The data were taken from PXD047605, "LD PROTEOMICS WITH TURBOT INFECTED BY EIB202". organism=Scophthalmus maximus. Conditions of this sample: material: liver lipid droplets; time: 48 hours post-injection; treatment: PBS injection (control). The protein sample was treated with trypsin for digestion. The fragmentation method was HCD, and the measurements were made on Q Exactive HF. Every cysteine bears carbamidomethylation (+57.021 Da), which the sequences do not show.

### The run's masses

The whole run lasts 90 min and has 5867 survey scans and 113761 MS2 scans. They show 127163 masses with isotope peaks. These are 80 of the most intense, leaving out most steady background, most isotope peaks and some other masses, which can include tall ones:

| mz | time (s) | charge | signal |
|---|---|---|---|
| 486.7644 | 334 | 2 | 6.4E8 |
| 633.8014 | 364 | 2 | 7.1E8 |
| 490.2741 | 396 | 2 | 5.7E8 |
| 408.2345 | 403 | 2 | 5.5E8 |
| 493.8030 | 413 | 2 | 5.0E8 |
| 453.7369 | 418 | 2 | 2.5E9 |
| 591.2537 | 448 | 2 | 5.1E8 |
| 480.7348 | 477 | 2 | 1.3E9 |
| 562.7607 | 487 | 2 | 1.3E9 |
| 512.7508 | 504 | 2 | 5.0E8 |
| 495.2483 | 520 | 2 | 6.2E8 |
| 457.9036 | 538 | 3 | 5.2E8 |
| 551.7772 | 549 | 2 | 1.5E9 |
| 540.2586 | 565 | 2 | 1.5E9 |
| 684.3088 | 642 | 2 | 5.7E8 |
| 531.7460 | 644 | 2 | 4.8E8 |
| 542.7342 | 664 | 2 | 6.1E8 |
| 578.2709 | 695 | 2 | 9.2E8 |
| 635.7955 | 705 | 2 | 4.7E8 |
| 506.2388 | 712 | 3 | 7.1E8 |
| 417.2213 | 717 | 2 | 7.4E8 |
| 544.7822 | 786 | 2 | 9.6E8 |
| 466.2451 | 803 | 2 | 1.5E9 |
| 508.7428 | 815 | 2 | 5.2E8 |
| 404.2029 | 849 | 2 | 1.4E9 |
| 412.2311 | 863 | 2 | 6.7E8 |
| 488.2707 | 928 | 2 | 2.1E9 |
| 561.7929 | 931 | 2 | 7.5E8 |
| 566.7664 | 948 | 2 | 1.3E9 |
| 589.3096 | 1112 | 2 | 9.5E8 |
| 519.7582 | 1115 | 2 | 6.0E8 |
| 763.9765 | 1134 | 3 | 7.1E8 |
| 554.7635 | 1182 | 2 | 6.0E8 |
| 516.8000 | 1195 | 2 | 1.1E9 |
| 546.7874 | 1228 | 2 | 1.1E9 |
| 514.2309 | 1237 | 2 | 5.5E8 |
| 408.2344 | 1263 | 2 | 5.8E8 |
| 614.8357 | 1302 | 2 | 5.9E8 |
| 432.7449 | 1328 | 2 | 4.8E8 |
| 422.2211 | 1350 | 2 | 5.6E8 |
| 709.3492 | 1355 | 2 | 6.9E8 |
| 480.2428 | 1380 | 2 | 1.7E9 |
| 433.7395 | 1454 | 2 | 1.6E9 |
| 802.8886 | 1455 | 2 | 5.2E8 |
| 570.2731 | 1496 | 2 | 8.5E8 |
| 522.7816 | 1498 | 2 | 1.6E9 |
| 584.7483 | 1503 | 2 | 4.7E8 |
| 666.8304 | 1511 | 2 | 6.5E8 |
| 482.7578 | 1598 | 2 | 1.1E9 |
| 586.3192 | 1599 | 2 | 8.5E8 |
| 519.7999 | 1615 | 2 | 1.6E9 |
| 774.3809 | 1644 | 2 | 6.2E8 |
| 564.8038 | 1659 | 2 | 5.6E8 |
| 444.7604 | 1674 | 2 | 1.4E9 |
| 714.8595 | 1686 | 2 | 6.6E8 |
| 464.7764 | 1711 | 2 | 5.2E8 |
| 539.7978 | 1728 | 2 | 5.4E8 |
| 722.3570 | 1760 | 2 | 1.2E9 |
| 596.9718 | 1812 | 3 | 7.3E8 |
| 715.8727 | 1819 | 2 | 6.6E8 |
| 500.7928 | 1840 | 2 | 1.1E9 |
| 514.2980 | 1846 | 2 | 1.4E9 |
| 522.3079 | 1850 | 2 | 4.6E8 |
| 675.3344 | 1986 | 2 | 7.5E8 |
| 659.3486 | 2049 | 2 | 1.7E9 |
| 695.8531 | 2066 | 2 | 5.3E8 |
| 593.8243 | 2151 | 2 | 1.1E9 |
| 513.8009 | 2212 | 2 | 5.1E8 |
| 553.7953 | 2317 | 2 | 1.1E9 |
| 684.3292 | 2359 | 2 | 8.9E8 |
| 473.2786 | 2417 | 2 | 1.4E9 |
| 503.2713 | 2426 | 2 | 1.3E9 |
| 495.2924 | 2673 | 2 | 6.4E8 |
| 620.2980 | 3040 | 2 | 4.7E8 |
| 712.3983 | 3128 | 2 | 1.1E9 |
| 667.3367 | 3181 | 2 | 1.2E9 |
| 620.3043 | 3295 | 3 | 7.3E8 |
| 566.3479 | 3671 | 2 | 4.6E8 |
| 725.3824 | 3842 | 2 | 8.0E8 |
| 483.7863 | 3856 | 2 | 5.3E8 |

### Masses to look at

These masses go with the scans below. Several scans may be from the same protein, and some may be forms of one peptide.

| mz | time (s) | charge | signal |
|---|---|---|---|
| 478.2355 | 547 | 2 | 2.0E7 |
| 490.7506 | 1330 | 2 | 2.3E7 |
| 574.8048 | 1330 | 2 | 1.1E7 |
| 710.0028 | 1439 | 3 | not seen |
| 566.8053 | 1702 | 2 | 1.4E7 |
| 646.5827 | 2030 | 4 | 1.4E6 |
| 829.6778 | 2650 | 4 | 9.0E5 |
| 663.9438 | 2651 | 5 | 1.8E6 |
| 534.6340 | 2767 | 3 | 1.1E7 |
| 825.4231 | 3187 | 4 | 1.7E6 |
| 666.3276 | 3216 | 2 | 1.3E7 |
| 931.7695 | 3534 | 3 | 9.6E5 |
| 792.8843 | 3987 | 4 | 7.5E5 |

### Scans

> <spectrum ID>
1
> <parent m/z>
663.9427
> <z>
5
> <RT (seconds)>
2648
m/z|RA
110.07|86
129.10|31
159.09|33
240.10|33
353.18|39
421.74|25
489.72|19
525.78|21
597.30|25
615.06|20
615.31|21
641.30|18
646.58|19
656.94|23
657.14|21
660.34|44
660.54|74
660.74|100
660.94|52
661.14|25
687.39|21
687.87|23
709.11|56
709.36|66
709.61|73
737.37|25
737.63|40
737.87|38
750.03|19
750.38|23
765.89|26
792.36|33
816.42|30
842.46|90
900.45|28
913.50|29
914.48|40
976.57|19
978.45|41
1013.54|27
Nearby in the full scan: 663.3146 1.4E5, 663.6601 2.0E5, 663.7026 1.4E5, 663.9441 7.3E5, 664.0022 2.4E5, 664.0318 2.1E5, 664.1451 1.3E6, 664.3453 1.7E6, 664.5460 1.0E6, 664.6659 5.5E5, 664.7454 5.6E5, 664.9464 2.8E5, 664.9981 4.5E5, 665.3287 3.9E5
Likeliest peptide: QQLISYHTEGQGEDKEVPLLHAPVEVDGVK
How sure: 0.60
From: Putative desmoglein-2-like (SMAX5B_006092, A0A2U9BJ56), if the peptide is right
Peak annotations:
842.46,y8
421.74,y8++
913.50,y9
525.78,y10++
687.39,y13++
129.10,y1-H2O
240.10,b2-NH3
353.18,b3-NH3
660.34,prec-H2O^5
660.54,prec-NH3^5
110.07,immonium H
660.74,prec-NH3^5 13C
660.94,prec-NH3^5 13C2

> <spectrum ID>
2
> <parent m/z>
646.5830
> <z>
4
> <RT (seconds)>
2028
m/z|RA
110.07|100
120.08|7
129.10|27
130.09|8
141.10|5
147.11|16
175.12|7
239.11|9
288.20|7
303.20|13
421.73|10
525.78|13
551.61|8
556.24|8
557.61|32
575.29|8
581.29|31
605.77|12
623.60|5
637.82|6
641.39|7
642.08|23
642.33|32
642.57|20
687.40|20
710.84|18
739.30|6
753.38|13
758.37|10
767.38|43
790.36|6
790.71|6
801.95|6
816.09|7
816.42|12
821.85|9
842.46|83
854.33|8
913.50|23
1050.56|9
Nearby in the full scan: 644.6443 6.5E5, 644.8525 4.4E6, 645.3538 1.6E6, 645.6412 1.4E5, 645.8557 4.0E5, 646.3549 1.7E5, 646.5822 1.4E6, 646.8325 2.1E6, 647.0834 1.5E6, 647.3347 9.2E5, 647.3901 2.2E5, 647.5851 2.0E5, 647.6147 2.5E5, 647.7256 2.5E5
Likeliest peptide: HTEGQGEDKEVPLLHAPVEVDGVK
How sure: 0.99
From: Putative desmoglein-2-like (SMAX5B_006092, A0A2U9BJ56)
Peak annotations:
147.11,y1
303.20,y3
842.46,y8
421.73,y8++
913.50,y9
1050.56,y10
525.78,y10++
816.09,y23+++
239.11,b2
739.30,b7
854.33,b8
556.24,b10++
605.77,b11++
710.84,b13++
767.38,b14++
557.61,b15+++
581.29,b16+++
129.10,y1-H2O
130.09,y1-NH3
758.37,b14-H2O++
642.08,prec-H2O++++
642.33,prec-NH3++++
110.07,immonium H
642.57,prec-NH3++++ 13C
816.42,y23+++ 13C

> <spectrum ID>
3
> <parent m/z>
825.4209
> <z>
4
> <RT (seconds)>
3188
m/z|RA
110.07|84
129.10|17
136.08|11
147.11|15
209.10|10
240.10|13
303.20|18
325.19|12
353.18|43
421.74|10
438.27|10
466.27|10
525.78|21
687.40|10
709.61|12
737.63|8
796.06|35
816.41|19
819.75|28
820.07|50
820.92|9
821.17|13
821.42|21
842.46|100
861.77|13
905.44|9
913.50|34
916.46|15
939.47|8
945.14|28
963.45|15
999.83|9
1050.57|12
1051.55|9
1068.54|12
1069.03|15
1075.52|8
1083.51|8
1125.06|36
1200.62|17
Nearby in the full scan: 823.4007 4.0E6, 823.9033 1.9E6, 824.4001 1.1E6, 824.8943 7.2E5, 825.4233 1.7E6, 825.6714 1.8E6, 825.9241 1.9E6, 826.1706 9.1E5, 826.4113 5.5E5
Compared with scan 2, the neutral mass is about 715.35 Da heavier. The peaks in common include that scan's y1, y3, y8, y8++, y9, y10 and y10++. Moved by the same mass, divided by the ion's charge: that scan's b11++ to 963.45 (b17++ here), b14++ to 1125.06 (b20++ here), b15+++ to 796.06 (b21+++ here), b16+++ to 819.75 (b22+++ here).
Likeliest peptide: (pyro)-QQLISYHTEGQGEDKEVPLLHAPVEVDGVK
How sure: 0.90
From: Putative desmoglein-2-like (SMAX5B_006092, A0A2U9BJ56)
Peak annotations:
147.11,y1
303.20,y3
842.46,y8
421.74,y8++
913.50,y9
1050.57,y10
525.78,y10++
687.40,y13++
861.77,y24+++
945.14,y26+++
240.10,b2
353.18,b3
466.27,b4
1083.51,b9
963.45,b17++
1125.06,b20++
796.06,b21+++
819.75,b22+++
129.10,y1-H2O
325.19,a3
438.27,a4
820.92,prec-H2O++++
821.17,prec-NH3++++
209.10,int HA
110.07,immonium H
136.08,immonium Y
820.07,b22+++ 13C
821.42,prec-NH3++++ 13C

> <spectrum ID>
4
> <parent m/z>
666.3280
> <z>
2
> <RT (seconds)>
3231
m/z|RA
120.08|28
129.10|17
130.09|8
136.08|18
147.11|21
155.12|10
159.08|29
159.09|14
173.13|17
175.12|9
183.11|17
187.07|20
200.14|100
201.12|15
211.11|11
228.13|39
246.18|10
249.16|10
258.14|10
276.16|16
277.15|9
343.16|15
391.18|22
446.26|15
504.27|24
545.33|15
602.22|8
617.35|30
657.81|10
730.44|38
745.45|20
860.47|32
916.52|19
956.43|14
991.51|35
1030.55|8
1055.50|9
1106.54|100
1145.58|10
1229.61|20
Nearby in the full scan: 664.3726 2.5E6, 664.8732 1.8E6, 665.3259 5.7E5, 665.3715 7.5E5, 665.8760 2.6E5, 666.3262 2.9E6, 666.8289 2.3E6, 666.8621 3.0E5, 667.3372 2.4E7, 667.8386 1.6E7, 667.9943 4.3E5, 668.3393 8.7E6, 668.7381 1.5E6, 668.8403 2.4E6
Likeliest peptide: DADNWLIIDEK
How sure: 0.99
From: Putative desmoglein-2-like (SMAX5B_006092, A0A2U9BJ56)
Peak annotations:
147.11,y1
276.16,y2
391.18,y3
504.27,y4
617.35,y5
730.44,y6
916.52,y7
1030.55,y8
1145.58,y9
187.07,b2
602.22,b5
129.10,y1-H2O
130.09,y1-NH3
258.14,y2-H2O
159.08,a2
657.81,prec-NH3++
159.09,immonium W

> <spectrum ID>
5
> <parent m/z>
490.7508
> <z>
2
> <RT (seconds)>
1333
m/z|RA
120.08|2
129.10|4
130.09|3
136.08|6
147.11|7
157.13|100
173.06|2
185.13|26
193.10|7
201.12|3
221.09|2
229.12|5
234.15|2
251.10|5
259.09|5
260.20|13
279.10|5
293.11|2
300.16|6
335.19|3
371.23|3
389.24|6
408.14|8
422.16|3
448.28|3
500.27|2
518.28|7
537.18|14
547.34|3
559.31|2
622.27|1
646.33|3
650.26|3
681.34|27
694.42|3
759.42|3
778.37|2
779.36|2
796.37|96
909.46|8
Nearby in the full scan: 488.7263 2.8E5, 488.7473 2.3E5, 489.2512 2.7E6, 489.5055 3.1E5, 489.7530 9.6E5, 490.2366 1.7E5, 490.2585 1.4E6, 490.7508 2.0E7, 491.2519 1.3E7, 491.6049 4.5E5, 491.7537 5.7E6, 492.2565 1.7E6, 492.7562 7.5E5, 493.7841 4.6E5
Likeliest peptide: ALDYEELK
How sure: 0.99
From: Putative desmoglein-2-like (SMAX5B_006092, A0A2U9BJ56)
Peak annotations:
147.11,y1
260.20,y2
389.24,y3
518.28,y4
681.34,y5
796.37,y6
909.46,y7
185.13,b2
300.16,b3
129.10,y1-H2O
130.09,y1-NH3
371.23,y3-H2O
500.27,y4-H2O
778.37,y6-H2O
157.13,a2
201.12,int LD-CO
229.12,int LD
251.10,int DY-CO
259.09,int EE
279.10,int DY
293.11,int YE
408.14,int DYE
422.16,int YEE
537.18,int DYEE
136.08,immonium Y

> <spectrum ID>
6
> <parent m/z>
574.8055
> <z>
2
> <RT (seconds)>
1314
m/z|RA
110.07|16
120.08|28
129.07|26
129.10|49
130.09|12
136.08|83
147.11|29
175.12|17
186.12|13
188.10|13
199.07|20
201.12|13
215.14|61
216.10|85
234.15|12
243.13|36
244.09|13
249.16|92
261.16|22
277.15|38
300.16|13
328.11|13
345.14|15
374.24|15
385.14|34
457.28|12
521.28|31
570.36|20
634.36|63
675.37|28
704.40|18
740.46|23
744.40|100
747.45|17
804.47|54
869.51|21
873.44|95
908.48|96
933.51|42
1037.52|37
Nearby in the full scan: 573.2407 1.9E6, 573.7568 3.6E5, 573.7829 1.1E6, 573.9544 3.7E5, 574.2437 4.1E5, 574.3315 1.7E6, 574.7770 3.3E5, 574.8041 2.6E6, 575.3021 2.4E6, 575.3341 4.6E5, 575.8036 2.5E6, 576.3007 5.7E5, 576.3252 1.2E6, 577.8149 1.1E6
Likeliest peptide: TNEGIIM(ox)INK
How sure: 0.99
From: Putative desmoglein-2-like (SMAX5B_006092, A0A2U9BJ56)
Peak annotations:
147.11,y1
261.16,y2
374.24,y3
521.28,y4
634.36,y5
747.45,y6
804.47,y7
933.51,y8
216.10,b2
345.14,b3
129.10,y1-H2O
130.09,y1-NH3
457.28,y4-CH4SO
570.36,y5-CH4SO
740.46,y7-CH4SO
869.51,y8-CH4SO
199.07,b2-NH3
328.11,b3-NH3
385.14,b4-NH3
188.10,a2
300.16,int EGI

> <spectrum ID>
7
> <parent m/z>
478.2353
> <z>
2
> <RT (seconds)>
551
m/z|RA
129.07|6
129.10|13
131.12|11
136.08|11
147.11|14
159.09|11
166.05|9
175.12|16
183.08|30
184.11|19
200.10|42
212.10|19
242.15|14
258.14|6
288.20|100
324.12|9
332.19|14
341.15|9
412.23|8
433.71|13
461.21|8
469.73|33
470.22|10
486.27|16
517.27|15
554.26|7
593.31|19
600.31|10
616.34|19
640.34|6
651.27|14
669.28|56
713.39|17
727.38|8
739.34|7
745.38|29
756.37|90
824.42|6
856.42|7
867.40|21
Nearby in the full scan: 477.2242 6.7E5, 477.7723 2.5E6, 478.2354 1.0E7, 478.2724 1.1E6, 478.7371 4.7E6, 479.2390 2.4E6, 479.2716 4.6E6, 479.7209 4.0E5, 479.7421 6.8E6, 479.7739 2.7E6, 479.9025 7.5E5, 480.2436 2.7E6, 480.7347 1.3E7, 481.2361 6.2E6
Likeliest peptide: AQYNFGQK
How sure: 0.99
From: Putative desmoglein-2-like (SMAX5B_006092, A0A2U9BJ56)
Peak annotations:
147.11,y1
332.19,y3
593.31,y5
756.37,y6
200.10,b2
129.10,y1-H2O
258.14,y2-NH3
739.34,y6-NH3
867.40,y7-NH3
183.08,b2-NH3
136.08,immonium Y

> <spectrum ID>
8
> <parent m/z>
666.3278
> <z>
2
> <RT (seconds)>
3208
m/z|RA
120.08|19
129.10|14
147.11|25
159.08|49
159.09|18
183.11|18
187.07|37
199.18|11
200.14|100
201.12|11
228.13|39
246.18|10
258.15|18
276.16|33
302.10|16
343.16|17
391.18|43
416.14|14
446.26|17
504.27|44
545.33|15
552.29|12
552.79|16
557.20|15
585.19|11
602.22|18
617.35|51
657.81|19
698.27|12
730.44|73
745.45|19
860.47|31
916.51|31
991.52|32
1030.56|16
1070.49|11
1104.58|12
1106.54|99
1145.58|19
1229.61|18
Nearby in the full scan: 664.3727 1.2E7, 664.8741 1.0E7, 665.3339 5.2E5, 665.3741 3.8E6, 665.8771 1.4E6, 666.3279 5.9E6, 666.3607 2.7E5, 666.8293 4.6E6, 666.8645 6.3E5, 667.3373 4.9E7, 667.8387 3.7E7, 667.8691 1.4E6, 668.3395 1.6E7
Same precursor as scan 4 and at about the same time. Shared peaks include scan 4's y2, y3, y4, y5, y6, y7, y8 and y9.
Likeliest peptide: DADNWLIIDEK
How sure: 0.99
From: Putative desmoglein-2-like (SMAX5B_006092, A0A2U9BJ56)
Peak annotations:
147.11,y1
276.16,y2
391.18,y3
504.27,y4
617.35,y5
730.44,y6
916.51,y7
1030.56,y8
1145.58,y9
187.07,b2
302.10,b3
416.14,b4
602.22,b5
129.10,y1-H2O
258.15,y2-H2O
585.19,b5-NH3
698.27,b6-NH3
159.08,a2
657.81,prec-NH3++
159.09,immonium W

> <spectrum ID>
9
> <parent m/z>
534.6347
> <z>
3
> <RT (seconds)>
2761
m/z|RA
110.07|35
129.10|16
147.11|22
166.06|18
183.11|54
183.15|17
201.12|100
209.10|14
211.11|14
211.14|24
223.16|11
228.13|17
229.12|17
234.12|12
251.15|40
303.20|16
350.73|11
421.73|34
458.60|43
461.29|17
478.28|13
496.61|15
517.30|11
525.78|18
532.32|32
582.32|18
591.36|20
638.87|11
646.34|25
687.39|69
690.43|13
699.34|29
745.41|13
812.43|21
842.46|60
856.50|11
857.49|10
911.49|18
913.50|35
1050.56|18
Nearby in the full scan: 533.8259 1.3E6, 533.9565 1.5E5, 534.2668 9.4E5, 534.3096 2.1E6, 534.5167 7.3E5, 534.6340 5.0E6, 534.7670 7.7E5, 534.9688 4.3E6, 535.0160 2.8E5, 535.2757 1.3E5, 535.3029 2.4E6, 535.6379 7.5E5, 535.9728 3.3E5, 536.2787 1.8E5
Compared with scan 2, the neutral mass is about 981.42 Da lighter. The peaks in common include scan 2's y1, y3, y8, y8++, y9, y10 and y10++.
Likeliest peptide: EVPLLHAPVEVDGVK
How sure: 0.99
From: Putative desmoglein-2-like (SMAX5B_006092, A0A2U9BJ56)
Peak annotations:
147.11,y1
303.20,y3
517.30,y5
646.34,y6
745.41,y7
842.46,y8
421.73,y8++
913.50,y9
1050.56,y10
525.78,y10++
582.32,y11++
638.87,y12++
687.39,y13++
458.60,y13+++
229.12,b2
857.49,b8
129.10,y1-H2O
211.11,b2-H2O
201.12,a2
183.15,int PL-CO
209.10,int HA
211.14,int PL
223.16,int LH-CO
251.15,int LH
461.29,int PLLH
532.32,int PLLHA
110.07,immonium H

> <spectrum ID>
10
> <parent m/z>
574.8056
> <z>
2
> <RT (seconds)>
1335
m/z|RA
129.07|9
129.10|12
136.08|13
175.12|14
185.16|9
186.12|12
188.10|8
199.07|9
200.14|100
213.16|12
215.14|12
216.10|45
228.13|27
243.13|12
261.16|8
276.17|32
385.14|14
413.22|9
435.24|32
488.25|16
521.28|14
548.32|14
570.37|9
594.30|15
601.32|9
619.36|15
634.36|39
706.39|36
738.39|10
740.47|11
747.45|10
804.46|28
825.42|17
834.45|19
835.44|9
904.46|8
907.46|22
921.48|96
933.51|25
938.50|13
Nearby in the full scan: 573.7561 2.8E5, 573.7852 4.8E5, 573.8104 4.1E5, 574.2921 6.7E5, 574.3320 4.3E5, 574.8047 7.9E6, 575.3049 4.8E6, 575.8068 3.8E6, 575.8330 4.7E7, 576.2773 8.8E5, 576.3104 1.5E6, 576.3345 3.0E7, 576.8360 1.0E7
The same precursor as scan 6 and at about the same time. Shared peaks include that scan's b2, y2, y4, y5, y6, y7 and y8.
Likeliest peptide: TNEGIIM(ox)INK
How sure: 0.99
From: Putative desmoglein-2-like (SMAX5B_006092, A0A2U9BJ56)
Peak annotations:
261.16,y2
521.28,y4
634.36,y5
747.45,y6
804.46,y7
933.51,y8
216.10,b2
129.10,y1-H2O
570.37,y5-CH4SO
740.47,y7-CH4SO
199.07,b2-NH3
385.14,b4-NH3
188.10,a2

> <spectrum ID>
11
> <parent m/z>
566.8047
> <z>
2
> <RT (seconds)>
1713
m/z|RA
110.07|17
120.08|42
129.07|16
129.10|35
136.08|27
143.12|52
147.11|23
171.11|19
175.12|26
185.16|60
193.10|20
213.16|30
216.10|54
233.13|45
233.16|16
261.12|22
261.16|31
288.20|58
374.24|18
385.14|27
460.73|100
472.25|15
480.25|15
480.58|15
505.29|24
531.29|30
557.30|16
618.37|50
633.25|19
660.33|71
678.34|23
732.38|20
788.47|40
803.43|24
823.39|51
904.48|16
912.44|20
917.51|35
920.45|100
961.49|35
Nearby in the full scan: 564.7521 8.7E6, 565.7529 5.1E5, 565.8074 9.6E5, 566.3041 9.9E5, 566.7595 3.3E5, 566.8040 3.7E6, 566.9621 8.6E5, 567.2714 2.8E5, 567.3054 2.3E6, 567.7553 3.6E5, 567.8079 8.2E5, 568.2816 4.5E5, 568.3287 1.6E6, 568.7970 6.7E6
Compared with scan 6, this peptide measures about 16.00 Da lighter. Shared peaks include that scan's b2, y1, y2 and y3. Shifted by that mass: that scan's y5 to 618.37, y7 to 788.47, y8 to 917.51.
Likeliest peptide: TNEGIIMINK
How sure: 0.99
From: Putative desmoglein-2-like (SMAX5B_006092, A0A2U9BJ56)
Peak annotations:
147.11,y1
261.16,y2
374.24,y3
618.37,y5
788.47,y7
917.51,y8
216.10,b2
129.10,y1-H2O
385.14,b4-NH3

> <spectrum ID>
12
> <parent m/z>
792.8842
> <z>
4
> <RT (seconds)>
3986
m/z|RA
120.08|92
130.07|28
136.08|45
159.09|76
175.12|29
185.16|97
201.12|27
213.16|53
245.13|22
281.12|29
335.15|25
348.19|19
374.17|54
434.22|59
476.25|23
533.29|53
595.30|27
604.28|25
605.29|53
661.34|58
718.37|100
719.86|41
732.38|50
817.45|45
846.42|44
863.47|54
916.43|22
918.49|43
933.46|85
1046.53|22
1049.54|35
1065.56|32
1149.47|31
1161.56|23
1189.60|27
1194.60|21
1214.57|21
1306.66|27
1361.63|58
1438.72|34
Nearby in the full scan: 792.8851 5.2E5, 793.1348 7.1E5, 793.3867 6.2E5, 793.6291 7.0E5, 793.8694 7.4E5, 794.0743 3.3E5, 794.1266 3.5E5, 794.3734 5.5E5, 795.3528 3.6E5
Likeliest peptide: VIYATAVDHDEFPNSAPFEFTVIEQGGSK
How sure: 0.90
From: Putative desmoglein-2-like (SMAX5B_006092, A0A2U9BJ56)
Peak annotations:
348.19,y4
476.25,y5
605.29,y6
718.37,y7
817.45,y8
918.49,y9
1065.56,y10
533.29,y10++
1194.60,y11
1438.72,y13
719.86,y13++
213.16,b2
1214.57,b11
1361.63,b12
185.16,a2
201.12,int TV
245.13,int FP
374.17,int EFP
120.08,immonium F
136.08,immonium Y

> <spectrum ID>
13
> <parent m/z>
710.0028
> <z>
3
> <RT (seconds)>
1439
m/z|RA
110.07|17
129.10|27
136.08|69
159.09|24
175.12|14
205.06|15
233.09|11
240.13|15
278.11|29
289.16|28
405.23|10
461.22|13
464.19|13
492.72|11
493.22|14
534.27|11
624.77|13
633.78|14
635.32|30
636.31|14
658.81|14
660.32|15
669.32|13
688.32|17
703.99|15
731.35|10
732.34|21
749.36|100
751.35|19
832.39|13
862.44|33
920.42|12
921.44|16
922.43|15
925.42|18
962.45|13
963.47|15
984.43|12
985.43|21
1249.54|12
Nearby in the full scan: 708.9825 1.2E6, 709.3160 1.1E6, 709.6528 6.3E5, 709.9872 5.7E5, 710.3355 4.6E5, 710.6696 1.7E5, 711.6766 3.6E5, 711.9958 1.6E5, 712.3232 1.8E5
Likeliest peptide: EKYEGSVEENTINTEVMR
How sure: 0.90
From: Putative desmoglein-2-like (SMAX5B_006092, A0A2U9BJ56)
Peak annotations:
175.12,y1
405.23,y3
534.27,y4
635.32,y5
749.36,y6
862.44,y7
633.78,b11++
731.35,y6-H2O
732.34,y6-NH3
240.13,b2-H2O
624.77,b11-H2O++
136.08,immonium Y

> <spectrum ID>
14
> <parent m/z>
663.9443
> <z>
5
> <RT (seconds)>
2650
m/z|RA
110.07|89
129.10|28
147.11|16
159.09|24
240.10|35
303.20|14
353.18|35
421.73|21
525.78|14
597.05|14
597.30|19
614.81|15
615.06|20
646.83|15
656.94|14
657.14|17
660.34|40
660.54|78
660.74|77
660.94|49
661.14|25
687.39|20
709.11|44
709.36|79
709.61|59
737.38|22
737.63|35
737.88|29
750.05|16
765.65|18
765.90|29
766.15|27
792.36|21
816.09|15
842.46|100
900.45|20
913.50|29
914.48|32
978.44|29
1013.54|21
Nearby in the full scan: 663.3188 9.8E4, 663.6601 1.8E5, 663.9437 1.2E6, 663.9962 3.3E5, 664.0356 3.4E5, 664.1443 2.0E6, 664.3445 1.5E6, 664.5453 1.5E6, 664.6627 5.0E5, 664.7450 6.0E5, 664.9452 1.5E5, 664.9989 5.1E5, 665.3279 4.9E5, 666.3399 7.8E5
Relative to scan 3, this peptide measures about 17.03 Da heavier. Recurring here: scan 3's y1, y3, y8, y8++, y9, y10++ and y13++.
Likeliest peptide: QQLISYHTEGQGEDKEVPLLHAPVEVDGVK
How sure: 0.60
From: Putative desmoglein-2-like (SMAX5B_006092, A0A2U9BJ56), if the peptide is right
Peak annotations:
147.11,y1
303.20,y3
842.46,y8
421.73,y8++
913.50,y9
525.78,y10++
687.39,y13++
816.09,y23+++
129.10,y1-H2O
240.10,b2-NH3
353.18,b3-NH3
660.34,prec-H2O^5
660.54,prec-NH3^5
110.07,immonium H
660.74,prec-NH3^5 13C
660.94,prec-NH3^5 13C2
661.14,prec-NH3^5 13C3

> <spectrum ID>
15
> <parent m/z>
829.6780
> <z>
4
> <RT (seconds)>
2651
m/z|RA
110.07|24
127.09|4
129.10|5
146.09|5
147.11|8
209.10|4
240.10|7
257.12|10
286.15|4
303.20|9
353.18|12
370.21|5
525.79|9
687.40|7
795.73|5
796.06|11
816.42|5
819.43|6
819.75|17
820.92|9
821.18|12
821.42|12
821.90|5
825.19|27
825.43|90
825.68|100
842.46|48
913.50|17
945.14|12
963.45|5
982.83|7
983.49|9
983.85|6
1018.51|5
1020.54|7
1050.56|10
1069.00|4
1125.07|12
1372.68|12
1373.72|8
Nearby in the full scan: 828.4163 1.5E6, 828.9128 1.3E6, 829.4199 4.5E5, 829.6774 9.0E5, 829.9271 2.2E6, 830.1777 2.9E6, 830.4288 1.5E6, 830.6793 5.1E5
Compared with scan 3, the neutral mass is about 17.03 Da heavier. Shared peaks include scan 3's y1, y3, y8, y9, y10, y10++, y13++ and y26+++. Shifted by that mass: scan 3's b2 to 257.12, b3 to 370.21.
Likeliest peptide: QQLISYHTEGQGEDKEVPLLHAPVEVDGVK
How sure: 0.90
From: Putative desmoglein-2-like (SMAX5B_006092, A0A2U9BJ56)
Peak annotations:
147.11,y1
303.20,y3
842.46,y8
913.50,y9
1050.56,y10
525.79,y10++
687.40,y13++
945.14,y26+++
982.83,y27+++
1020.54,y28+++
257.12,b2
370.21,b3
129.10,y1-H2O
240.10,b2-NH3
353.18,b3-NH3
963.45,b17-NH3++
1125.07,b20-NH3++
209.10,int HA
110.07,immonium H

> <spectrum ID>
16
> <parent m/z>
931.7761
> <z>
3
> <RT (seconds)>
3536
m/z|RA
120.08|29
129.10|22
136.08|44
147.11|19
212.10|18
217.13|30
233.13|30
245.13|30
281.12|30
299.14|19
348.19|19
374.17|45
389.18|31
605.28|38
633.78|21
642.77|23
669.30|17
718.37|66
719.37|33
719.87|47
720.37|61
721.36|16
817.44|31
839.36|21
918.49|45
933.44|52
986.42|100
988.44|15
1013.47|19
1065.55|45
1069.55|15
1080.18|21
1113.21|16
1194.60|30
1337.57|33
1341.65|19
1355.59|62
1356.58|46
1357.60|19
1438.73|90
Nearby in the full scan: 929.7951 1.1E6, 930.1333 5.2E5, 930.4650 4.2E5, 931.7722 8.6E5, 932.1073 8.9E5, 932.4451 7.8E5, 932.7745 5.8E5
Compared with scan 12, this peptide measures about 375.20 Da lighter. The peaks in common include that scan's y6, y7, y8, y9, y10, y11, y13 and y13++. Moved by the same mass: that scan's b11 to 839.36 (b8 here), b12 to 986.42 (b9 here).
Likeliest peptide: ATAVDHDEFPNSAPFEFTVIEQGGSK
How sure: 0.99
From: Putative desmoglein-2-like (SMAX5B_006092, A0A2U9BJ56)
Peak annotations:
147.11,y1
348.19,y4
605.28,y6
718.37,y7
817.44,y8
918.49,y9
1065.55,y10
1194.60,y11
1341.65,y12
1438.73,y13
719.87,y13++
839.36,b8
986.42,b9
642.77,b12++
1355.59,b13
129.10,y1-H2O
633.78,b12-H2O++
1337.57,b13-H2O
669.30,b13-H2O++
212.10,int PN
217.13,int FP-CO
245.13,int FP
281.12,int PNS-H2O
299.14,int PNS
374.17,int EFP
721.36,int PFEFTV
120.08,immonium F
720.37,y13++ 13C

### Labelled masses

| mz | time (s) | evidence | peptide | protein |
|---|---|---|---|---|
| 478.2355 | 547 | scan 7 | AQYNFGQK | Putative desmoglein-2-like (A0A2U9BJ56) |
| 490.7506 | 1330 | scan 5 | ALDYEELK | Putative desmoglein-2-like (A0A2U9BJ56) |
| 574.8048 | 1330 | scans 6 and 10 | TNEGIIM(ox)INK | Putative desmoglein-2-like (A0A2U9BJ56) |
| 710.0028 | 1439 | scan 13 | EKYEGSVEENTINTEVMR | Putative desmoglein-2-like (A0A2U9BJ56) |
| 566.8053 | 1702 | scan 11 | TNEGIIMINK | Putative desmoglein-2-like (A0A2U9BJ56) |
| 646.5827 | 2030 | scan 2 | HTEGQGEDKEVPLLHAPVEVDGVK | Putative desmoglein-2-like (A0A2U9BJ56) |
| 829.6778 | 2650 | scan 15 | QQLISYHTEGQGEDKEVPLLHAPVEVDGVK | Putative desmoglein-2-like (A0A2U9BJ56) |
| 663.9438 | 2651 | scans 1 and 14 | QQLISYHTEGQGEDKEVPLLHAPVEVDGVK (uncertain) | Putative desmoglein-2-like (A0A2U9BJ56), if the peptide is right |
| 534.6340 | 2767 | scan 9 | EVPLLHAPVEVDGVK | Putative desmoglein-2-like (A0A2U9BJ56) |
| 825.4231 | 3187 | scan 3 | (pyro)-QQLISYHTEGQGEDKEVPLLHAPVEVDGVK | Putative desmoglein-2-like (A0A2U9BJ56) |
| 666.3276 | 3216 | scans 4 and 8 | DADNWLIIDEK | Putative desmoglein-2-like (A0A2U9BJ56) |
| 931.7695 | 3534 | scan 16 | ATAVDHDEFPNSAPFEFTVIEQGGSK | Putative desmoglein-2-like (A0A2U9BJ56) |
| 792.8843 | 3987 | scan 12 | VIYATAVDHDEFPNSAPFEFTVIEQGGSK | Putative desmoglein-2-like (A0A2U9BJ56) |

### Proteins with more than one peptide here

- Scans 2, 3, 4, 5, 6, 7, 8, 9, 10, 11, 12, 13, 15 and 16: 10 peptides of Putative desmoglein-2-like (SMAX5B_006092, A0A2U9BJ56). These scans cover residues 257-274, 311-328, 340-347, 417-427, 496-524 and 639-668 of its 1103 residues. Scans 1 and 14 may belong here too.